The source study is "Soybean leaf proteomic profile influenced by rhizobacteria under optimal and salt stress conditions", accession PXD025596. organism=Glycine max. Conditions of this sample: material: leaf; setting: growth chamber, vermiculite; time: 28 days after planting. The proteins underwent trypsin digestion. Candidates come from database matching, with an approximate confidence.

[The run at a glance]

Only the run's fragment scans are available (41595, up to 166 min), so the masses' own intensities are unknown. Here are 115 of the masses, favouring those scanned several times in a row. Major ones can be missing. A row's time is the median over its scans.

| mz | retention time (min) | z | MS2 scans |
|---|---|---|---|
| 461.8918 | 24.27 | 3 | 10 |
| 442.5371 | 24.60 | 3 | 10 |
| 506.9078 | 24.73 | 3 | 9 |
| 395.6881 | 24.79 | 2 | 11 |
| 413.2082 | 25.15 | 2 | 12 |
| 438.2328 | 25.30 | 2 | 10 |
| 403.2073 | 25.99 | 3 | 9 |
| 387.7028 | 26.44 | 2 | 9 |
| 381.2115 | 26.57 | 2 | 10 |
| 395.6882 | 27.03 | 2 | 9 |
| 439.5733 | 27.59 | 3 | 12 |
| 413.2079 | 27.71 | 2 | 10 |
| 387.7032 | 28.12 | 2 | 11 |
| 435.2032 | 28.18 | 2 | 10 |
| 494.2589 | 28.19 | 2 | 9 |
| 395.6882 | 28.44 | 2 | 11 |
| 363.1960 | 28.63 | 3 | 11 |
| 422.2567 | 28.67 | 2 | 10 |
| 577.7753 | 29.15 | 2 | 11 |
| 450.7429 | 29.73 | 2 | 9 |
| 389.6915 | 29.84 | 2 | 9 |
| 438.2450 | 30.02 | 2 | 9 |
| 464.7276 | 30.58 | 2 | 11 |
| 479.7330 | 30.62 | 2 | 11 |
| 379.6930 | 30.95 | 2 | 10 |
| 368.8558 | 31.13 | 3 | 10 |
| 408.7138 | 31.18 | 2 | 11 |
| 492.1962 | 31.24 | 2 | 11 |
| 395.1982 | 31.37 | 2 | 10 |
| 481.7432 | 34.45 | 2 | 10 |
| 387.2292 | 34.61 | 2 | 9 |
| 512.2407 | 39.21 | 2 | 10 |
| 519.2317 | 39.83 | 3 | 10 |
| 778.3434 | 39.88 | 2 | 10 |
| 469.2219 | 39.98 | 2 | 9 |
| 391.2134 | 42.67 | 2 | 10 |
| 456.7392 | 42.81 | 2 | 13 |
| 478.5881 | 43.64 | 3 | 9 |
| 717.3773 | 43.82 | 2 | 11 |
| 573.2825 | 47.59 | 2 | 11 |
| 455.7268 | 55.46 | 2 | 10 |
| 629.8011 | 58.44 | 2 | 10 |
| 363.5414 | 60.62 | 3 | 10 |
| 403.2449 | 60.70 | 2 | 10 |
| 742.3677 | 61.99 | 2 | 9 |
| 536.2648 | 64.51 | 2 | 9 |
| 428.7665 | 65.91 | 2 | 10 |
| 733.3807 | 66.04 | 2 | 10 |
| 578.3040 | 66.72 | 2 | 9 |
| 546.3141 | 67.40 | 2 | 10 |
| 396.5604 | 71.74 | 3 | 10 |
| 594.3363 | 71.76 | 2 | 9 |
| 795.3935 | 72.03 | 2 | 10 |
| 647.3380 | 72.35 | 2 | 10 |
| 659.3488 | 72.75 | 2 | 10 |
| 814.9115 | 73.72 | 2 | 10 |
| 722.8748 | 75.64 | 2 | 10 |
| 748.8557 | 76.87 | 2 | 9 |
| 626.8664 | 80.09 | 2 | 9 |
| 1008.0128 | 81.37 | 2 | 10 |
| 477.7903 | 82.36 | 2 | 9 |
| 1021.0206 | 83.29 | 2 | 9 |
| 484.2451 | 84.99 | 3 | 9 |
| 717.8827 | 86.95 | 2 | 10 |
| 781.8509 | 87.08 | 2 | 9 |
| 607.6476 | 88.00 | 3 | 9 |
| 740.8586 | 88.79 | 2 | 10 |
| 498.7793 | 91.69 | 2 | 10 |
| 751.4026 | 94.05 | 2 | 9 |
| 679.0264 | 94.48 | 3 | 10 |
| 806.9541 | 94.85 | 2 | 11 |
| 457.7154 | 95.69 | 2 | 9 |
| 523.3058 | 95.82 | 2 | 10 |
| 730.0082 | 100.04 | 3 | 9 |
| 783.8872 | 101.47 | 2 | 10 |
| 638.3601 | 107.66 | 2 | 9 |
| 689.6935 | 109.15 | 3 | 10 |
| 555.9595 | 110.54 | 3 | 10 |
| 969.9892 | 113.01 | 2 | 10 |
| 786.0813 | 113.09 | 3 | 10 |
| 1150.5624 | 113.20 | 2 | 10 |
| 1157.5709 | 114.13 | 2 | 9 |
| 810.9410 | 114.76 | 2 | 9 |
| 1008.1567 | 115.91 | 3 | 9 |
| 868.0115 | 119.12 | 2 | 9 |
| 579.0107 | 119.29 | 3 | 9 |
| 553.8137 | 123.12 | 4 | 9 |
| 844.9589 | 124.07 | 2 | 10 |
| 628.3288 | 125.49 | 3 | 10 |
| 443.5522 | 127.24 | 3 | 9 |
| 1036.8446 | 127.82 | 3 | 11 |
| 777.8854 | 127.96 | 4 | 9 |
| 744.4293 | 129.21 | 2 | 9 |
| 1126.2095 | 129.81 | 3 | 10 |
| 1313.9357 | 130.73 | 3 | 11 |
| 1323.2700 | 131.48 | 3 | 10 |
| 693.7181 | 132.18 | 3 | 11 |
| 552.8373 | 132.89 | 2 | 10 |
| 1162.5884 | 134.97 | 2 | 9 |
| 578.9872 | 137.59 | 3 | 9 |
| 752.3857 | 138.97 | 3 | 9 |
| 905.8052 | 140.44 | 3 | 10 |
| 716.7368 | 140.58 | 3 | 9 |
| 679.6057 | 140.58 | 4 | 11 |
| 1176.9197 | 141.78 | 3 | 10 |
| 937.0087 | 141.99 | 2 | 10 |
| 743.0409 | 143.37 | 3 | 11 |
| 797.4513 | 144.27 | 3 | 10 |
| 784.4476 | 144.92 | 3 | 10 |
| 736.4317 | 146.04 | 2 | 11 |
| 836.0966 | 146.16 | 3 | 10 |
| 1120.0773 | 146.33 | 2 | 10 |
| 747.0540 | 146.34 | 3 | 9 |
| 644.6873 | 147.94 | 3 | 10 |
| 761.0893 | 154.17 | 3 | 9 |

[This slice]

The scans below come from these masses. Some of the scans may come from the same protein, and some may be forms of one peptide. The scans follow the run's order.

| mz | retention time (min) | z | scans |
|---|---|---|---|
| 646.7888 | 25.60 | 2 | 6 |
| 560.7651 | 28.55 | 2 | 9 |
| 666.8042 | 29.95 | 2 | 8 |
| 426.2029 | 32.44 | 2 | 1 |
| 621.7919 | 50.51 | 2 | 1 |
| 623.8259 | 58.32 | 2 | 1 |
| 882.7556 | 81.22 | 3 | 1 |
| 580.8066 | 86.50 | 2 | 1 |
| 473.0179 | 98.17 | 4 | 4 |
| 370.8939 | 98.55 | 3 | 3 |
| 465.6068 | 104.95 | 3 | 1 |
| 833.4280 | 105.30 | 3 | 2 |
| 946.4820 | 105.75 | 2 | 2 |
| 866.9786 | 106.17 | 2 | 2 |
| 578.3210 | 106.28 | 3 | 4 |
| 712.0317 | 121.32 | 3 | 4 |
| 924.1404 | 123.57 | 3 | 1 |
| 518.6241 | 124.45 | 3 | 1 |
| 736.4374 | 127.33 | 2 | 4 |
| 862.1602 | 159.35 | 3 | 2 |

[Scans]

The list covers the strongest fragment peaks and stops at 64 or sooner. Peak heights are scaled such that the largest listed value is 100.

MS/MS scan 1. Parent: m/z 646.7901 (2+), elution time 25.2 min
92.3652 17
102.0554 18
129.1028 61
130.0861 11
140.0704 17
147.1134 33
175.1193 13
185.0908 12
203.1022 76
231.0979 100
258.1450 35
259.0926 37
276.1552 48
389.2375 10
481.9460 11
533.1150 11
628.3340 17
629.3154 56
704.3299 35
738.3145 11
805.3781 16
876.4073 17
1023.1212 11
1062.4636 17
Match: TEADATSGGGNANK
Reliability: fairly high, 90%
Protein: Small ribosomal subunit protein RACK1 (Q39836)
Peak labels:
102.0554 → E immonium
129.1028 → y1-H2O
130.0861 → y1-NH3
147.1134 → y1
203.1022 → a2
231.0979 → b2
704.3299 → y8
805.3781 → y9
876.4073 → y10
1062.4636 → y12

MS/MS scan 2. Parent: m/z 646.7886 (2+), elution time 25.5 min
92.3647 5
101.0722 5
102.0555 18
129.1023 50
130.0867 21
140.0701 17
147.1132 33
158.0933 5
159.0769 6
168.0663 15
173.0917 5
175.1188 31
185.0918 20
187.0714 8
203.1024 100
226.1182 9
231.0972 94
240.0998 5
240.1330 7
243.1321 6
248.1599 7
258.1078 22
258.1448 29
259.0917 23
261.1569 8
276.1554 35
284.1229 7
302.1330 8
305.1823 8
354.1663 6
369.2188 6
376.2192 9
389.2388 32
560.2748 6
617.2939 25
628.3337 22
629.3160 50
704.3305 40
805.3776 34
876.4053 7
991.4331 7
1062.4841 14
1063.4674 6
The same precursor as scan 1 and at about the same time. The peaks in common include that scan's b2, y1, y8, y9, y10 and y12.
Match: TEADATSGGGNANK
Reliability: high, 99%
Protein: Small ribosomal subunit protein RACK1 (Q39836)
Peak labels:
102.0555 → E immonium
129.1023 → y1-H2O
130.0867 → y1-NH3
147.1132 → y1
159.0769 → int. AD-CO
173.0917 → int. AT
187.0714 → int. AD
203.1024 → a2
231.0972 → b2
258.1078 → int. ADA
261.1569 → y2
284.1229 → b3-H2O
302.1330 → b3
560.2748 → y6
617.2939 → y7
704.3305 → y8
805.3776 → y9
876.4053 → y10
991.4331 → y11
1062.4841 → y12

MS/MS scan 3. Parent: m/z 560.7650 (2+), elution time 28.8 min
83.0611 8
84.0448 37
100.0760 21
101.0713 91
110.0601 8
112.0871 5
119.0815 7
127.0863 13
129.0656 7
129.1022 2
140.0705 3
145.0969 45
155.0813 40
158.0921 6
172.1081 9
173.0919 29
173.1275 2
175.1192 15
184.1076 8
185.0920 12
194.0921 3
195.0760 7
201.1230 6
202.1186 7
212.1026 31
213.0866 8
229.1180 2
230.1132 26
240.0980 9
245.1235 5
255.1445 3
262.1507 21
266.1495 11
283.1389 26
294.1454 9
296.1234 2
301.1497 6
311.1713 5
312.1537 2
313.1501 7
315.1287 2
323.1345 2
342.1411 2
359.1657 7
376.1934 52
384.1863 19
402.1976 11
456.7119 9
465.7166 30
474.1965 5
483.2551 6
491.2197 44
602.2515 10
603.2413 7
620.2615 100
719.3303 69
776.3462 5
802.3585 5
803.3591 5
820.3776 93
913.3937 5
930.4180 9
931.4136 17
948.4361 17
Match: ATQTVEDNSR
Reliability: high, 99%
Protein: Photosystem II reaction center protein H (psbH, Q2PMQ6)
Peak labels:
84.0448 → E-H2O immonium
101.0713 → Q immonium
112.0871 → R-NH3 immonium
145.0969 → a2
155.0813 → b2-H2O
158.0921 → y1-NH3
173.0919 → b2
173.1275 → int. TV-CO
175.1192 → y1
201.1230 → int. TV
202.1186 → int. TQ-CO
212.1026 → int. TQ-H2O
229.1180 → int. VE
230.1132 → int. TQ
245.1235 → y2-NH3
262.1507 → y2
283.1389 → b3-H2O
301.1497 → b3
359.1657 → y3-NH3
376.1934 → y3
384.1863 → b4-H2O
402.1976 → b4
465.7166 → y8-H2O++
474.1965 → y4-NH3
483.2551 → b5-H2O
491.2197 → y4
602.2515 → y5-H2O
603.2413 → y5-NH3
620.2615 → y5
719.3303 → y6
803.3591 → y7-NH3
820.3776 → y7
930.4180 → y8-H2O
931.4136 → y8-NH3
948.4361 → y8

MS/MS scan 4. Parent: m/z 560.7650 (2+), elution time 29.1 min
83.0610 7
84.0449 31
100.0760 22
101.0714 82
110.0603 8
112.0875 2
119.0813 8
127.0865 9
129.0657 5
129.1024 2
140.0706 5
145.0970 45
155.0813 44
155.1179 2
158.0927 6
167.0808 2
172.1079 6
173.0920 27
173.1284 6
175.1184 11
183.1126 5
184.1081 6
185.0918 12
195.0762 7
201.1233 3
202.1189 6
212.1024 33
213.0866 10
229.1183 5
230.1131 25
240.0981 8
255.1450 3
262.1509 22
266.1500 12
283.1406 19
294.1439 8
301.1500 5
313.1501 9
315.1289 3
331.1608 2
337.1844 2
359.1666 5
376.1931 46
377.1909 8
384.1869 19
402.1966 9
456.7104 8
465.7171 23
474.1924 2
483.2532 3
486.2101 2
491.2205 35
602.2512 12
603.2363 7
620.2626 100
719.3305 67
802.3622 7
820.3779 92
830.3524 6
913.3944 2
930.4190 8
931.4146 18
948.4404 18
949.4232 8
Same precursor as scan 3 and at about the same time. The peaks in common include scan 3's y1, y2, y3, y4, y5, y6, y7 and y8.
Match: ATQTVEDNSR
Reliability: high, 99%
Protein: Photosystem II reaction center protein H (psbH, Q2PMQ6)
Peak labels:
84.0449 → E-H2O immonium
101.0714 → Q immonium
112.0875 → R-NH3 immonium
145.0970 → a2
155.0813 → b2-H2O
158.0927 → y1-NH3
173.0920 → b2
173.1284 → int. TV-CO
175.1184 → y1
183.1126 → int. TV-H2O
201.1233 → int. TV
202.1189 → int. TQ-CO
212.1024 → int. TQ-H2O
229.1183 → int. VE
230.1131 → int. TQ
262.1509 → y2
283.1406 → b3-H2O
301.1500 → b3
313.1501 → int. TQT-H2O
331.1608 → int. TQT
359.1666 → y3-NH3
376.1931 → y3
384.1869 → b4-H2O
402.1966 → b4
465.7171 → y8-H2O++
474.1924 → y4-NH3
483.2532 → b5-H2O
491.2205 → y4
602.2512 → y5-H2O
603.2363 → y5-NH3
620.2626 → y5
719.3305 → y6
802.3622 → y7-H2O
820.3779 → y7
930.4190 → y8-H2O
931.4146 → y8-NH3
948.4404 → y8

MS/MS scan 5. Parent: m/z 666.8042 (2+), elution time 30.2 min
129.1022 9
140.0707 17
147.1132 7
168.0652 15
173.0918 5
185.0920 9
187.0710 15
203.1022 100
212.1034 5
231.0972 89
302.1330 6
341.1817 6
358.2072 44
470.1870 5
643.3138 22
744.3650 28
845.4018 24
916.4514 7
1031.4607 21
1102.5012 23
Match: TEADATTGGGNPNK
Reliability: high, 99%
Protein: a variant or close relative of Small ribosomal subunit protein RACK1 (Q39836)
Peak labels:
129.1022 → y1-H2O
147.1132 → y1
173.0918 → int. AT
187.0710 → int. AD
203.1022 → a2
212.1034 → int. NP
231.0972 → b2
302.1330 → b3
341.1817 → y3-NH3
358.2072 → y3
470.1870 → b5-H2O
643.3138 → y7
744.3650 → y8
845.4018 → y9
916.4514 → y10
1031.4607 → y11
1102.5012 → y12

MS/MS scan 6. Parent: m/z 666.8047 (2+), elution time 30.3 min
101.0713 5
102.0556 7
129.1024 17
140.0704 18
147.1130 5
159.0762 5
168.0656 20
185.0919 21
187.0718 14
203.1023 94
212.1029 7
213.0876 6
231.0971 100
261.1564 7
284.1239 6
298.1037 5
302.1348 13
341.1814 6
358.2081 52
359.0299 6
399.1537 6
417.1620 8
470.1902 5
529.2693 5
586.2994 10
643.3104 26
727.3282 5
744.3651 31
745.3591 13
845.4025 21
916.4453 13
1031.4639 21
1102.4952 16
Same precursor as scan 5 and at about the same time. Shared peaks include that scan's y1, y3, y7, y8, y9, y10, y11 and y12.
Match: TEADATTGGGNPNK
Reliability: high, 99%
Protein: a variant or close relative of Small ribosomal subunit protein RACK1 (Q39836)
Peak labels:
102.0556 → E immonium
129.1024 → y1-H2O
147.1130 → y1
159.0762 → int. TG
187.0718 → int. AD
203.1023 → a2
212.1029 → int. NP
213.0876 → b2-H2O
231.0971 → b2
261.1564 → y2
284.1239 → b3-H2O
302.1348 → b3
341.1814 → y3-NH3
358.2081 → y3
399.1537 → b4-H2O
417.1620 → b4
470.1902 → b5-H2O
529.2693 → y5
586.2994 → y6
643.3104 → y7
727.3282 → y8-NH3
744.3651 → y8
845.4025 → y9
916.4453 → y10
1031.4639 → y11
1102.4952 → y12

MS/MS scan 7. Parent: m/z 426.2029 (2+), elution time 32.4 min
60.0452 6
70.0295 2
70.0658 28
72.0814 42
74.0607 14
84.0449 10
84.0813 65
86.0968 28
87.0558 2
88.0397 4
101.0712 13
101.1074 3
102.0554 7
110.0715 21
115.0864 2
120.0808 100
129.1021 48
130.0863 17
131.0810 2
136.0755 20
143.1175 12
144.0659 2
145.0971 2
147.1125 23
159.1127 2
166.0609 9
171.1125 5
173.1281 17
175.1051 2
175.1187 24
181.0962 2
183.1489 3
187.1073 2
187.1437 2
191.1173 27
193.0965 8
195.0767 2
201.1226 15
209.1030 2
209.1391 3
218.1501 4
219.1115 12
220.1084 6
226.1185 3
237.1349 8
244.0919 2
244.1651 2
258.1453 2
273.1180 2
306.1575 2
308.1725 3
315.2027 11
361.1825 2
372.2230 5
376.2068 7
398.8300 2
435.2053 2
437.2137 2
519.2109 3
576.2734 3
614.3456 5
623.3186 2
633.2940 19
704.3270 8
Match: FAGSQADR
Reliability: high, 99%
Protein: methionine--tRNA ligase (LOC100809861, K7LSH9)
Peak labels:
60.0452 → S immonium
84.0449 → Q-NH3 immonium
88.0397 → D immonium
101.0712 → Q immonium
120.0808 → F immonium
175.1187 → y1
191.1173 → a2
219.1115 → b2
273.1180 → y2-NH3
361.1825 → y3
576.2734 → y5
633.2940 → y6
704.3270 → y7

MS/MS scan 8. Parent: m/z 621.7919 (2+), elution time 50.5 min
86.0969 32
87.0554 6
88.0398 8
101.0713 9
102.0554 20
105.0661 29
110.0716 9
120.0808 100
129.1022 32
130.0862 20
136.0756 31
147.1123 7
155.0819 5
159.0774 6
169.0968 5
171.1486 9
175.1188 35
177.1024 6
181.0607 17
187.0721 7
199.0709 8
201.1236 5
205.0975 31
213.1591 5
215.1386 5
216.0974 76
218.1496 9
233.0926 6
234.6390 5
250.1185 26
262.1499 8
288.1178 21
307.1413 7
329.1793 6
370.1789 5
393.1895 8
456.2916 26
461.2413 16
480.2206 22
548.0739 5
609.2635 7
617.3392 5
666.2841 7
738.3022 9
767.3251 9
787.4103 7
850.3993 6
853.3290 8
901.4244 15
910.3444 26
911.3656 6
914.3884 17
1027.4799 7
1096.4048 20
Match: SQIFTNSSAC[+57.0215]K
Reliability: high, 99%
Protein: peptidylprolyl isomerase (CYP9, A0A0R4J5S0)
Peak labels:
86.0969 → L/I immonium
87.0554 → N immonium
101.0713 → Q immonium
120.0808 → F immonium
129.1022 → y1-H2O
130.0862 → y1-NH3
147.1123 → y1
199.0709 → b2-NH3
216.0974 → b2
307.1413 → y2
329.1793 → b3
666.2841 → y6
767.3251 → y7
914.3884 → y8
1027.4799 → y9

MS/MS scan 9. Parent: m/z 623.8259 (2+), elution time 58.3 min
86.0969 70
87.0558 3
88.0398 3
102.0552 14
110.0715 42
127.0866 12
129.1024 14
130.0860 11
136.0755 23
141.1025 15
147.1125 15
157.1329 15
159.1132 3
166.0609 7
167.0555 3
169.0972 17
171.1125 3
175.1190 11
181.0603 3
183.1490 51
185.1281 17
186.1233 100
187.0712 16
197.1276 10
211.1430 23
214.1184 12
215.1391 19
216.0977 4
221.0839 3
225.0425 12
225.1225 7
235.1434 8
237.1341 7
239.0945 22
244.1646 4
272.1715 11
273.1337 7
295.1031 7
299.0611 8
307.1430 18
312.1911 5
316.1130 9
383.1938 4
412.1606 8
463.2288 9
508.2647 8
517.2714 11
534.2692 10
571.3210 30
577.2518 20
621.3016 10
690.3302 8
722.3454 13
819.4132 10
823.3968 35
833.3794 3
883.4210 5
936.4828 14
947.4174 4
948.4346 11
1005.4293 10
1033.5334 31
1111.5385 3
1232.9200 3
Match: NVPLTTSAGVC[+57.0215]K
Reliability: high, 99%
Protein: methionine--tRNA ligase (LOC100809861, K7LSH9)
Peak labels:
86.0969 → L/I immonium
87.0558 → a1
129.1024 → y1-H2O
130.0860 → y1-NH3
147.1125 → y1
186.1233 → a2
214.1184 → b2
216.0977 → int. SAG
307.1430 → y2
312.1911 → int. PLT
463.2288 → y4
508.2647 → y10-H2O++
517.2714 → y10++
534.2692 → y5
621.3016 → y6
722.3454 → y7
823.3968 → y8
936.4828 → y9
1033.5334 → y10

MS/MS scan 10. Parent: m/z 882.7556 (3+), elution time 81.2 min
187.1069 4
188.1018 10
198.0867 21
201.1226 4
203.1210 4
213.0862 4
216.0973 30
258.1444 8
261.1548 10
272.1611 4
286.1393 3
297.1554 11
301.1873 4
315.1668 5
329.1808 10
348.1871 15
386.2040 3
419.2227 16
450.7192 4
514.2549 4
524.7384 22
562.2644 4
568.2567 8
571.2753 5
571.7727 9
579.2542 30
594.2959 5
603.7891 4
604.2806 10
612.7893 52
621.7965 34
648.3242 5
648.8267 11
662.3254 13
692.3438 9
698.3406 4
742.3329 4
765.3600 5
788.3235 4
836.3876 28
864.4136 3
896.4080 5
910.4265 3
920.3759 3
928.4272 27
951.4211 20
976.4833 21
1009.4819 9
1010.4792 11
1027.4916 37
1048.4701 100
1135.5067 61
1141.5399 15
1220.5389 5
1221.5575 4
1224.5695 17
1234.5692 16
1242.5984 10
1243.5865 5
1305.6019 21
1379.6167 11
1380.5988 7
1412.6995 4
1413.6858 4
Match: NTLAGHNGYVNTVAVSPDGSLC[+57.0215]ASGGK
Reliability: high, 99%
Protein: Small ribosomal subunit protein RACK1 (Q39836)
Peak labels:
187.1069 → y2-NH3
188.1018 → a2
198.0867 → b2-H2O
201.1226 → int. TV
213.0862 → int. PD
216.0973 → b2
258.1444 → int. AVS
261.1548 → y3
272.1611 → int. TVA
297.1554 → int. VNT-H2O
301.1873 → a3
315.1668 → int. VNT
329.1808 → b3
348.1871 → y4
386.2040 → int. NTVA
419.2227 → y5
514.2549 → b10++
524.7384 → y11++
562.2644 → b11-H2O++
568.2567 → y12++
571.2753 → b11++
579.2542 → y6
594.2959 → b6
612.7893 → b12-H2O++
621.7965 → b12++
662.3254 → b13-H2O++
692.3438 → y7
698.3406 → b14-NH3++
765.3600 → b8
836.3876 → y9
910.4265 → b9-H2O
928.4272 → b9
951.4211 → y10
1009.4819 → b10-H2O
1010.4792 → b10-NH3
1027.4916 → b10
1048.4701 → y11
1135.5067 → y12
1141.5399 → b11
1224.5695 → b12-H2O
1234.5692 → y13
1242.5984 → b12
1305.6019 → y14
1412.6995 → b14

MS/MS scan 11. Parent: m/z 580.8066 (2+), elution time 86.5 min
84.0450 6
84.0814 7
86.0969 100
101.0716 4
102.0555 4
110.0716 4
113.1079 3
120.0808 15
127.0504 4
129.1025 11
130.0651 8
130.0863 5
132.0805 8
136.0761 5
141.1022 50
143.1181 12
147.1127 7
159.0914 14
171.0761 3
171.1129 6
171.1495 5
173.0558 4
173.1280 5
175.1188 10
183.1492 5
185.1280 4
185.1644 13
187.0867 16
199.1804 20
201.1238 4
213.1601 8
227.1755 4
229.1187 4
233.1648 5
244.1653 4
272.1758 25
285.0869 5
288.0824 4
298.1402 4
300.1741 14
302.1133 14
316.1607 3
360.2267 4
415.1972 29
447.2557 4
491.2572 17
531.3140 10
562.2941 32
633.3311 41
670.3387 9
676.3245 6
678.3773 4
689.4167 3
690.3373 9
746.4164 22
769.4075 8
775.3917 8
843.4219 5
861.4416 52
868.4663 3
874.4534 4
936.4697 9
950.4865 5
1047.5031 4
Match: LWDLAAGTSAR
Reliability: high, 99%
Protein: Small ribosomal subunit protein RACK1 (Q39836)
Peak labels:
86.0969 → L/I immonium
159.0914 → W immonium
175.1188 → y1
185.1280 → int. LA
201.1238 → int. DL-CO
229.1187 → int. DL
272.1758 → a2
300.1741 → b2
302.1133 → int. WD
316.1607 → y3-NH3
415.1972 → b3
491.2572 → y5
562.2941 → y6
633.3311 → y7
746.4164 → y8
861.4416 → y9
Another precursor seems to contribute: KDSPLEVVVVNDSGGVK (3+), giving y1 147.1127, y4 360.2267, y5 447.2557, b6 670.3387, y7 676.3245, b7 769.4075, y8 775.3917

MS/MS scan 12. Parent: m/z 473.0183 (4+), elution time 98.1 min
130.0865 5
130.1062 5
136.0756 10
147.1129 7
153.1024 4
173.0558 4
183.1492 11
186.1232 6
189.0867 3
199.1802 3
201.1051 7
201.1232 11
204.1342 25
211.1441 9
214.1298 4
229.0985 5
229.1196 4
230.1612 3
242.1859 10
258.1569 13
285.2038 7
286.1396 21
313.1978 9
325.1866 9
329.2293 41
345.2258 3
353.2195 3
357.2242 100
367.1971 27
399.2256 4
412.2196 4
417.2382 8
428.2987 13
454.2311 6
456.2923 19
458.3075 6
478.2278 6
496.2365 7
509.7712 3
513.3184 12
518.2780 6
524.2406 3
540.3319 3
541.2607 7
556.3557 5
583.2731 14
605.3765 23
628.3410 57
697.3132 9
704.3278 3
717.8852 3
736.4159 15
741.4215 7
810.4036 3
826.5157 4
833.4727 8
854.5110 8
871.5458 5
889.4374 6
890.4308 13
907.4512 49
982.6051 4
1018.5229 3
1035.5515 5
Match: RTVVGDLLKPLNSEYGK
Reliability: high, 99%
Protein: Photosystem II reaction center protein H (psbH, Q2PMQ6)
Peak labels:
130.0865 → y1-NH3
136.0756 → Y immonium
147.1129 → y1
173.0558 → int. GD
183.1492 → int. PL-CO
186.1232 → y2-H2O
201.1232 → int. TV
204.1342 → y2
211.1441 → int. PL
229.1196 → int. DL
230.1612 → a2
242.1859 → int. LK
258.1569 → b2
286.1396 → int. GDL
325.1866 → int. PLN
329.2293 → a3
357.2242 → b3
367.1971 → y3
399.2256 → int. GDLL
412.2196 → int. PLNS
428.2987 → a4
454.2311 → y8++
456.2923 → b4
478.2278 → y4-H2O
496.2365 → y4
513.3184 → b5
518.2780 → y9++
540.3319 → b10++
541.2607 → int. PLNSE
583.2731 → y5
628.3410 → b6
697.3132 → y6
704.3278 → int. PLNSEY
741.4215 → b7
810.4036 → y7
826.5157 → a8
854.5110 → b8
889.4374 → y8-H2O
890.4308 → y8-NH3
907.4512 → y8
982.6051 → b9
1018.5229 → y9-NH3
1035.5515 → y9

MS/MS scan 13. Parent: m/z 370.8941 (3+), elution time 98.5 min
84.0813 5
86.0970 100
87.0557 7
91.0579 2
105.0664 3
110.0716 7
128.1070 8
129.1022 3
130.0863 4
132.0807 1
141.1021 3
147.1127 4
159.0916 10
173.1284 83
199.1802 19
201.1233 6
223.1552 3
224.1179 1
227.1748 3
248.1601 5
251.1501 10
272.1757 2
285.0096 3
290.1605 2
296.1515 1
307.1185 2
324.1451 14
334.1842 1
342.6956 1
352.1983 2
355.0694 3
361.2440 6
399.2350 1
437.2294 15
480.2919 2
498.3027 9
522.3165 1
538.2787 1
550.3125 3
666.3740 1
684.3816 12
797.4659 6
Match: SIILWHLTK
Reliability: high, 99%
Protein: Small ribosomal subunit protein RACK1 (Q39836)
Peak labels:
84.0813 → K-NH3 immonium
86.0970 → L/I immonium
110.0716 → H immonium
129.1022 → y1-H2O
130.0863 → y1-NH3
147.1127 → y1
159.0916 → W immonium
173.1284 → a2
199.1802 → int. II-CO
201.1233 → b2
223.1552 → int. HL-CO
227.1748 → int. II
248.1601 → y2
251.1501 → int. HL
296.1515 → int. WH-CO
324.1451 → int. WH
334.1842 → y5-NH3++
342.6956 → y5++
352.1983 → int. HLT
361.2440 → y3
399.2350 → y6++
437.2294 → int. LWH
480.2919 → y4-H2O
498.3027 → y4
538.2787 → int. WHLT
550.3125 → int. ILWH
666.3740 → y5-H2O
684.3816 → y5
797.4659 → y6

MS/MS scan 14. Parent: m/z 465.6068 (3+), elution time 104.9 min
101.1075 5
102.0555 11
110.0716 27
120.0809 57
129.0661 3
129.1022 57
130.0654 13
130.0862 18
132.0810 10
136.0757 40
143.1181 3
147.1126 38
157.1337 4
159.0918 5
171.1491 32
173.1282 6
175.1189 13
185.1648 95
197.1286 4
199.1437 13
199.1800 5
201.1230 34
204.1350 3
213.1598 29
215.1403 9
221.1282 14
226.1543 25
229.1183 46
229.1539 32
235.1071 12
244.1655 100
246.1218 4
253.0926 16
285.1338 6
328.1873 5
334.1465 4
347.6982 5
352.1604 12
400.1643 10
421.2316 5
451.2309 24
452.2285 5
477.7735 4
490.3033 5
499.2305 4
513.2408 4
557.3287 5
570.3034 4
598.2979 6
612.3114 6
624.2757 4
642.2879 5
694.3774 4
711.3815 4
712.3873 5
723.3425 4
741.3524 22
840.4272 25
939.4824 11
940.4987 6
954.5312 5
Match: IVVELFHDVVPK
Reliability: high, 99%
Protein: peptidylprolyl isomerase (CYP9, A0A0R4J5S0)
Peak labels:
101.1075 → K immonium
102.0555 → E immonium
110.0716 → H immonium
120.0809 → F immonium
129.1022 → y1-H2O
130.0862 → y1-NH3
147.1126 → y1
185.1648 → a2
213.1598 → b2
226.1543 → y2-H2O
244.1655 → y2
328.1873 → int. VVE
347.6982 → y6++
352.1604 → int. HDV
400.1643 → int. FHD
421.2316 → y7++
451.2309 → int. HDVV
477.7735 → y8++
499.2305 → int. FHDV
557.3287 → y5
954.5312 → y8

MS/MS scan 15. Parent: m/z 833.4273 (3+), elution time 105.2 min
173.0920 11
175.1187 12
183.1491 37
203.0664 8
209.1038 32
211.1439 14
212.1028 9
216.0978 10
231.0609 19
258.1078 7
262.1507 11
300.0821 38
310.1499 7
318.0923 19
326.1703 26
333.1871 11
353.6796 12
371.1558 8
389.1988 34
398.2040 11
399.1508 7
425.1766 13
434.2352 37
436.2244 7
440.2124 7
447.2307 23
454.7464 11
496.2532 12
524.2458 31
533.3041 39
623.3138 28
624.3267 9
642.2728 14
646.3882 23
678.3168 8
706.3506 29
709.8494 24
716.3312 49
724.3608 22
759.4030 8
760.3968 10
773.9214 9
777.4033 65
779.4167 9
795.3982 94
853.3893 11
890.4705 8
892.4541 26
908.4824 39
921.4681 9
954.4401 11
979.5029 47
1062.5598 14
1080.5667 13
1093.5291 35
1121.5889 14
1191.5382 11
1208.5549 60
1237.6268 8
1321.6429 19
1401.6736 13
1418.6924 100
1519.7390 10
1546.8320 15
Match: AHTDVVTAIATPIDNSDMIVTASR
Reliability: high, 99%
Protein: Small ribosomal subunit protein RACK1 (Q39836)
Peak labels:
173.0920 → int. TA
175.1187 → y1
183.1491 → int. PI-CO
203.0664 → int. SD
209.1038 → b2
211.1439 → int. PI
262.1507 → y2
310.1499 → b3
326.1703 → int. PID
333.1871 → y3
353.6796 → b7-H2O++
389.1988 → b8-H2O++
398.2040 → b8++
425.1766 → b4
434.2352 → y4
440.2124 → int. PIDN
454.7464 → b9++
496.2532 → a5
524.2458 → b5
533.3041 → y5
623.3138 → b6
642.2728 → int. PIDNSD
646.3882 → y6
706.3506 → b7-H2O
709.8494 → y13++
724.3608 → b7
760.3968 → b15++
795.3982 → b8
890.4705 → b9-H2O
892.4541 → y8
908.4824 → b9
1062.5598 → b11-H2O
1080.5667 → b11
1093.5291 → y10
1191.5382 → y11-NH3
1208.5549 → y11
1321.6429 → y12
1401.6736 → y13-NH3
1418.6924 → y13
1519.7390 → y14

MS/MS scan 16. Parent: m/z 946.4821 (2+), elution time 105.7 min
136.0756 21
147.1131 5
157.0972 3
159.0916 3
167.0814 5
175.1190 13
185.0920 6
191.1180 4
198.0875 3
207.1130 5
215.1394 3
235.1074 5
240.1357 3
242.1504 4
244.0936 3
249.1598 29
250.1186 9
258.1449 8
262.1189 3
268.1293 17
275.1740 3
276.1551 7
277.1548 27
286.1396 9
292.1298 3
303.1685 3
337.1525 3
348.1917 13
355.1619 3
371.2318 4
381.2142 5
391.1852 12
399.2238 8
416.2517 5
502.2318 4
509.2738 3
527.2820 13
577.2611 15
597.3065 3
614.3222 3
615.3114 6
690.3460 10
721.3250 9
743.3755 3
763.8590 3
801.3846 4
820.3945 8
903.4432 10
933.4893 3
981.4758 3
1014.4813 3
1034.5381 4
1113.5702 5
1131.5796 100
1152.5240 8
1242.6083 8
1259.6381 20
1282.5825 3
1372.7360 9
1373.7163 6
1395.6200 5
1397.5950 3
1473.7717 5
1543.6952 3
Match: FSPSTLQPTIVSASWDR
Reliability: high, 99%
Protein: Small ribosomal subunit protein RACK1 (Q39836)
Peak labels:
159.0916 → W immonium
175.1190 → y1
207.1130 → a2
235.1074 → b2
240.1357 → int. VSA-H2O
258.1449 → int. VSA
268.1293 → int. PST-H2O
286.1396 → int. PST
371.2318 → int. IVSA
399.2238 → int. PSTL
502.2318 → b5-H2O
527.2820 → int. PSTLQ
615.3114 → b6-H2O
721.3250 → y6
743.3755 → b7-H2O
820.3945 → y7
1113.5702 → y10-H2O
1131.5796 → y10
1242.6083 → y11-NH3
1259.6381 → y11
1473.7717 → y13
Another precursor seems to contribute: IYAFNEGNYQLWDEK (2+), giving y1 147.1131, y2 276.1551, b2 277.1548, b3 348.1917, y3 391.1852, y4 577.2611, y5 690.3460, y11 1395.6200

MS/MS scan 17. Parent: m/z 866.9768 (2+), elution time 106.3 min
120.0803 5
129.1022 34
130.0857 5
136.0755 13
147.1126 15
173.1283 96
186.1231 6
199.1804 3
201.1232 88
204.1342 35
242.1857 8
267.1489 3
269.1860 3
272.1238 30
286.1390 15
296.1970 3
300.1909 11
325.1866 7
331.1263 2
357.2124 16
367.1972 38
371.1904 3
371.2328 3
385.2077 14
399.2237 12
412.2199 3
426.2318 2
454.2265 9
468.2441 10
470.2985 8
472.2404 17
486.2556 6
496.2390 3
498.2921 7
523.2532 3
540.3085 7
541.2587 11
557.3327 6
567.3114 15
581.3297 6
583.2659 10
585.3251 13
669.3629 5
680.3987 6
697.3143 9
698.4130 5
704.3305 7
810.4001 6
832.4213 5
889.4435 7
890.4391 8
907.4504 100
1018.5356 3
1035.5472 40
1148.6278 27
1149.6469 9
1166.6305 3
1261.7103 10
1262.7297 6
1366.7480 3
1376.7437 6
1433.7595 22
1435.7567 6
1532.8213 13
Relative to scan 12, the neutral mass is about 156.11 Da lighter. Shared peaks include that scan's y3, y4, y5, y6, y7, y8, y8++ and y9. Shifted by that mass: that scan's b3 to 201.1232 (b2 here), b4 to 300.1909 (b3 here), b5 to 357.2124 (b4 here), b6 to 472.2404 (b5 here), b7 to 585.3251 (b6 here).
Match: TVVGDLLKPLNSEYGK
Reliability: high, 99%
Protein: Photosystem II reaction center protein H (psbH, Q2PMQ6)
Peak labels:
129.1022 → y1-H2O
130.0857 → y1-NH3
136.0755 → Y immonium
147.1126 → y1
173.1283 → a2
186.1231 → y2-H2O
201.1232 → b2
204.1342 → y2
242.1857 → int. LK
272.1238 → int. VGD
286.1390 → int. GDL
300.1909 → b3
325.1866 → int. PLN
331.1263 → int. NSE
357.2124 → b4
367.1972 → y3
371.1904 → int. VVGD
385.2077 → int. VGDL
399.2237 → int. GDLL
412.2199 → int. PLNS
454.2265 → y8++
470.2985 → int. DLLK
472.2404 → b5
496.2390 → y4
541.2587 → int. PLNSE
557.3327 → a6
567.3114 → b6-H2O
583.2659 → y5
585.3251 → b6
680.3987 → b7-H2O
697.3143 → y6
698.4130 → b7
810.4001 → y7
889.4435 → y8-H2O
890.4391 → y8-H2O 13C
907.4504 → y8
1035.5472 → y9
1148.6278 → y10
1261.7103 → y11
1366.7480 → b13
1376.7437 → y12
1433.7595 → y13
1532.8213 → y14

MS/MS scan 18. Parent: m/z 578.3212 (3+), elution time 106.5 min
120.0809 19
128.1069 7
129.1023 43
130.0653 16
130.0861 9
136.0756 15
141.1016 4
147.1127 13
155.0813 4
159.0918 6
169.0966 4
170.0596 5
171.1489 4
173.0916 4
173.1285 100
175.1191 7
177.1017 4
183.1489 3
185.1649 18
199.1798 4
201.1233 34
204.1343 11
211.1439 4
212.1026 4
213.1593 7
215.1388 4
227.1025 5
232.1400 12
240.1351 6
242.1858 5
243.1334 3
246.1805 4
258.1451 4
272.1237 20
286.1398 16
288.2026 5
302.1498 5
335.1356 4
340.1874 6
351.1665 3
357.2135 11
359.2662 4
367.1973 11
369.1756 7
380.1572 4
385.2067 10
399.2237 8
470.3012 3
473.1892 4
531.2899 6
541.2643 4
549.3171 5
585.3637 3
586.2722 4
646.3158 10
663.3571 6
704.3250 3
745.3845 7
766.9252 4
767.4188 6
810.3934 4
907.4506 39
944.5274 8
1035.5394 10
The same neutral mass as scan 17, in a different charge state and at about the same time. Shared peaks include scan 17's b2, b4, y1, y2, y3, y7, y8 and y9.
Match: TVVGDLLKPLNSEYGK
Reliability: high, 98%
Protein: Photosystem II reaction center protein H (psbH, Q2PMQ6)
Peak labels:
129.1023 → y1-H2O
130.0861 → y1-NH3
136.0756 → Y immonium
147.1127 → y1
173.1285 → a2
183.1489 → int. PL-CO
201.1233 → b2
204.1343 → y2
211.1439 → int. PL
242.1858 → int. LK
272.1237 → int. VGD
286.1398 → int. GDL
357.2135 → b4
367.1973 → y3
385.2067 → int. VGDL
399.2237 → int. GDLL
541.2643 → int. PLNSE
704.3250 → int. PLNSEY
766.9252 → y14++
810.3934 → y7
907.4506 → y8
1035.5394 → y9

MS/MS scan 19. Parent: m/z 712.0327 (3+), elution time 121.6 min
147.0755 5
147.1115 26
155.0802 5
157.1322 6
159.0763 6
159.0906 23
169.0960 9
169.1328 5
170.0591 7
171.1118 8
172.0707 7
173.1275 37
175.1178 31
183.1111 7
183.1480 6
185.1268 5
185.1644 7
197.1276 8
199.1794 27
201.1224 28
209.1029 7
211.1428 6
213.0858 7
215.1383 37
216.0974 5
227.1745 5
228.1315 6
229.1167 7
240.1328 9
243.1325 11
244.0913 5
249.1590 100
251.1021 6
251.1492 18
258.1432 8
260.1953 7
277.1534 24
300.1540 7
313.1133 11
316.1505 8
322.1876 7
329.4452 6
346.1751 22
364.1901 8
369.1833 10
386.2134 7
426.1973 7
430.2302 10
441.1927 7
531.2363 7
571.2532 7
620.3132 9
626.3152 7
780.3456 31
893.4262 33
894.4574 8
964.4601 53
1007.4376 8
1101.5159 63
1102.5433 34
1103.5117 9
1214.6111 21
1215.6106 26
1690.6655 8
Match: LYSLDAGSIIHALC[+57.0215]FSPNR
Reliability: high, 99%
Protein: a variant or close relative of Small ribosomal subunit protein RACK1 (Q39836)
Peak labels:
157.1322 → int. AL-CO
173.1275 → int. SL-CO
175.1178 → y1
183.1111 → int. SL-H2O
185.1268 → int. AL
199.1794 → int. II-CO
201.1224 → int. SL
209.1029 → int. HA
216.0974 → int. AGS
227.1745 → int. II
229.1167 → int. LD
240.1328 → int. GSI-H2O
244.0913 → int. DAG
249.1590 → a2
251.1021 → int. YS
251.1492 → int. IH
258.1432 → int. GSI
277.1534 → b2
300.1540 → int. LDA
316.1505 → int. SLD
322.1876 → int. IHA
346.1751 → b3-H2O
364.1901 → b3
369.1833 → y3-NH3
386.2134 → y3
620.3132 → y5
780.3456 → y6
893.4262 → y7
964.4601 → y8
1101.5159 → y9
1214.6111 → y10
1215.6106 → y10 13C

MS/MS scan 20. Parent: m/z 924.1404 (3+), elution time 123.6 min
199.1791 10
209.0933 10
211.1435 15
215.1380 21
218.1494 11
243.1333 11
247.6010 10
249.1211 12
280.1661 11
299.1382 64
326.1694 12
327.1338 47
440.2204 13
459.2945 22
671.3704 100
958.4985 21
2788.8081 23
Match: YYLLTNRPEVSDTLFTWPDLQAK
Reliability: fairly high, 90%
Protein: methionine--tRNA ligase (LOC100809861, K7LSH9)
Peak labels:
215.1380 → int. LT
218.1494 → y2
249.1211 → int. FT
299.1382 → a2
326.1694 → int. PEV
327.1338 → b2
440.2204 → b3
459.2945 → y4
671.3704 → y6
958.4985 → y8

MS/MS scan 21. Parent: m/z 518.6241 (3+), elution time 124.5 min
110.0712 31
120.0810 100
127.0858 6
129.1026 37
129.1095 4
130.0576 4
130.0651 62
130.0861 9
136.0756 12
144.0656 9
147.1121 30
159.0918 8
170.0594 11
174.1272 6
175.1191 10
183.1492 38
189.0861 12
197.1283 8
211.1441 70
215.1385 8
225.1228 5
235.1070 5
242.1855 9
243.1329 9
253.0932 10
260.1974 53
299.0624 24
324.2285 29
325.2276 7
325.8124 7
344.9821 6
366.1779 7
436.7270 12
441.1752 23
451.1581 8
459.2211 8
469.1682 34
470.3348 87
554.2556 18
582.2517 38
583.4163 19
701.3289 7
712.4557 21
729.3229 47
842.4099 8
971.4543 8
Match: DTDHLFLELPLLK
Reliability: high, 99%
Protein: methionine--tRNA ligase (LOC100809861, K7LSH9)
Peak labels:
110.0712 → H immonium
120.0810 → F immonium
129.1026 → y1-H2O
130.0861 → y1-NH3
147.1121 → y1
183.1492 → int. LP-CO
189.0861 → a2
211.1441 → int. LP
215.1385 → int. LE-CO
225.1228 → int. LE-H2O
242.1855 → y2-H2O
243.1329 → int. LE
253.0932 → int. DH
260.1974 → y2
324.2285 → int. LPL
366.1779 → int. DHL
441.1752 → a4
451.1581 → b4-H2O
469.1682 → b4
470.3348 → y4
554.2556 → a5
582.2517 → b5
583.4163 → y5
701.3289 → a6
712.4557 → y6
729.3229 → b6
842.4099 → b7
971.4543 → b8

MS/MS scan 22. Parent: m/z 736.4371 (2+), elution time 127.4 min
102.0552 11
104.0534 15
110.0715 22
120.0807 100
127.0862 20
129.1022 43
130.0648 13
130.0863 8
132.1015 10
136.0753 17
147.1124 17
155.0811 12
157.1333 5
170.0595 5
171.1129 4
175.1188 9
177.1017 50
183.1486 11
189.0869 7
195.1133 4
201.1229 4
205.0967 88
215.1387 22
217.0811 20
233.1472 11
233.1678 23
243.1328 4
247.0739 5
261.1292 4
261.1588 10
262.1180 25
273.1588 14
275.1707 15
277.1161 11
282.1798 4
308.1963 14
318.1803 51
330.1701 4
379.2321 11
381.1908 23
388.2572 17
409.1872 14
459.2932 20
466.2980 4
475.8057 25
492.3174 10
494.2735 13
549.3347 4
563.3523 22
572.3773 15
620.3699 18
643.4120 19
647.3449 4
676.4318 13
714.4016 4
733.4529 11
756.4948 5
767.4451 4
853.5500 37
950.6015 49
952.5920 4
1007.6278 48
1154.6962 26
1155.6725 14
Match: GFIFGPPIALAIGAK
Reliability: high, 99%
Protein: adenine phosphoribosyltransferase (LOC100777103, I1K855)
Peak labels:
120.0807 → F immonium
127.0862 → int. GP-CO
129.1022 → y1-H2O
130.0863 → y1-NH3
147.1124 → y1
155.0811 → int. GP
171.1129 → int. IG
177.1017 → a2
195.1133 → int. PP
201.1229 → y2-NH3
205.0967 → b2
261.1588 → int. FI
275.1707 → y3
282.1798 → int. PIA
308.1963 → int. PPI
318.1803 → b3
379.2321 → int. PPIA
388.2572 → y4
459.2932 → y5
466.2980 → int. PIALA
475.8057 → y10++
492.3174 → int. PPIAL
563.3523 → int. PPIALA
572.3773 → y6
643.4120 → y7
756.4948 → y8
853.5500 → y9
950.6015 → y10
1007.6278 → y11
1154.6962 → y12

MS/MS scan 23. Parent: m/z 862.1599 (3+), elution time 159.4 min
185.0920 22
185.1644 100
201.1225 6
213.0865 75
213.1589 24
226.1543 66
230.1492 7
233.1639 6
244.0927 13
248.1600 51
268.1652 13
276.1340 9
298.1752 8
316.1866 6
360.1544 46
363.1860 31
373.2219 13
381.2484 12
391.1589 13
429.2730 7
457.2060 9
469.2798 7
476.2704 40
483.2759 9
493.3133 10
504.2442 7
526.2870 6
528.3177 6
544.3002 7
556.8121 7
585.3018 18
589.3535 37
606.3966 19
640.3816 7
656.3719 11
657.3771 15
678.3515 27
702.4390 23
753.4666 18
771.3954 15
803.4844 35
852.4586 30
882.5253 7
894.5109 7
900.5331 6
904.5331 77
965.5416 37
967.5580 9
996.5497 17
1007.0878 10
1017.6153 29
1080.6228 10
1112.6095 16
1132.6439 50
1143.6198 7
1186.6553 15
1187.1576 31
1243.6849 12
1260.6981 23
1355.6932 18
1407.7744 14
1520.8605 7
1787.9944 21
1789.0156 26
Match: VIPDFPKPGILFQDITTLLLDTK
Reliability: high, 99%
Protein: adenine phosphoribosyltransferase (LOC100777103, I1K855)
Peak labels:
185.0920 → int. PD-CO
185.1644 → a2
213.0865 → int. PD
213.1589 → b2
226.1543 → int. PK
230.1492 → y2-H2O
244.0927 → int. QD
248.1600 → y2
268.1652 → int. PGI
276.1340 → int. FQ
298.1752 → int. ITT-H2O
316.1866 → int. ITT
360.1544 → int. PDF
363.1860 → y3
373.2219 → int. FPK
381.2484 → int. PGIL
391.1589 → int. FQD
429.2730 → int. ITTL
457.2060 → int. PDFP
476.2704 → y4
493.3133 → int. PKPGI
504.2442 → int. LFQD
528.3177 → int. PGILF
585.3018 → int. PDFPK
589.3535 → y5
606.3966 → int. PKPGIL
656.3719 → int. PGILFQ
702.4390 → y6
803.4844 → y7
894.5109 → b8
904.5331 → y8
1007.0878 → y18++
1017.6153 → y9
1080.6228 → y19++
1132.6439 → y10
1186.6553 → y21++
1187.1576 → y21++ 13C
1243.6849 → y11-NH3
1260.6981 → y11
1407.7744 → y12
1520.8605 → y13
1787.9944 → y16

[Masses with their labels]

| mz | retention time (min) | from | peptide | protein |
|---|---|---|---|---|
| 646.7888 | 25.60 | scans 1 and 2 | TEADATSGGGNANK | Small ribosomal subunit protein RACK1 (Q39836) |
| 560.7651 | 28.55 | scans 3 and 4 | ATQTVEDNSR | psbH |
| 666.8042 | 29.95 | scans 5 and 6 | TEADATTGGGNPNK | a variant or close relative of Small ribosomal subunit protein RACK1 (Q39836) |
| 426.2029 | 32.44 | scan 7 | FAGSQADR | methionine--tRNA ligase (K7LSH9) |
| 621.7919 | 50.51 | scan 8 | SQIFTNSSAC[+57.0215]K | CYP9 |
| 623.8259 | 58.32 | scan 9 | NVPLTTSAGVC[+57.0215]K | methionine--tRNA ligase (K7LSH9) |
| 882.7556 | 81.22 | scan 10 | NTLAGHNGYVNTVAVSPDGSLC[+57.0215]ASGGK | Small ribosomal subunit protein RACK1 (Q39836) |
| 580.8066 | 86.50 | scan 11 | LWDLAAGTSAR | Small ribosomal subunit protein RACK1 (Q39836) |
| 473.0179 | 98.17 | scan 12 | RTVVGDLLKPLNSEYGK | psbH |
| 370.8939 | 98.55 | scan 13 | SIILWHLTK | Small ribosomal subunit protein RACK1 (Q39836) |
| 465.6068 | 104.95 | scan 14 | IVVELFHDVVPK | CYP9 |
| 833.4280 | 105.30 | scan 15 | AHTDVVTAIATPIDNSDMIVTASR | Small ribosomal subunit protein RACK1 (Q39836) |
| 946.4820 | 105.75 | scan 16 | FSPSTLQPTIVSASWDR | Small ribosomal subunit protein RACK1 (Q39836) |
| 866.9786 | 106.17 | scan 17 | TVVGDLLKPLNSEYGK | psbH |
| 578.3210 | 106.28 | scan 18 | TVVGDLLKPLNSEYGK | psbH |
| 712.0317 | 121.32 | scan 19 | LYSLDAGSIIHALC[+57.0215]FSPNR | a variant or close relative of Small ribosomal subunit protein RACK1 (Q39836) |
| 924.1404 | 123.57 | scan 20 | YYLLTNRPEVSDTLFTWPDLQAK | methionine--tRNA ligase (K7LSH9) |
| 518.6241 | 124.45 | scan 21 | DTDHLFLELPLLK | methionine--tRNA ligase (K7LSH9) |
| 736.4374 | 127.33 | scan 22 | GFIFGPPIALAIGAK | adenine phosphoribosyltransferase (I1K855) |
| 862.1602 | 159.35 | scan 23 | VIPDFPKPGILFQDITTLLLDTK | adenine phosphoribosyltransferase (I1K855) |

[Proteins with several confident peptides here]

- Scans 1, 2, 5, 6, 10, 11, 13, 15, 16 and 19: 8 peptides of Small ribosomal subunit protein RACK1 (Q39836) or of its close relatives.
- Scans 3, 4, 12, 17 and 18: 3 peptides of Photosystem II reaction center protein H (psbH, Q2PMQ6). These scans cover residues 2-11 and 16-32 of its 73 residues.
- Scans 7, 9, 20 and 21: 4 peptides of methionine--tRNA ligase (LOC100809861, K7LSH9). These scans cover residues 200-212, 373-395, 606-613 and 801-812 of its 822 residues.
- Scans 8 and 14: 2 peptides of peptidylprolyl isomerase (CYP9, A0A0R4J5S0). These scans cover residues 20-31 and 264-274 of its 360 residues.
- Scans 22 and 23: 2 peptides of adenine phosphoribosyltransferase (LOC100777103, I1K855). These scans cover residues 72-94 and 122-136 of its 235 residues.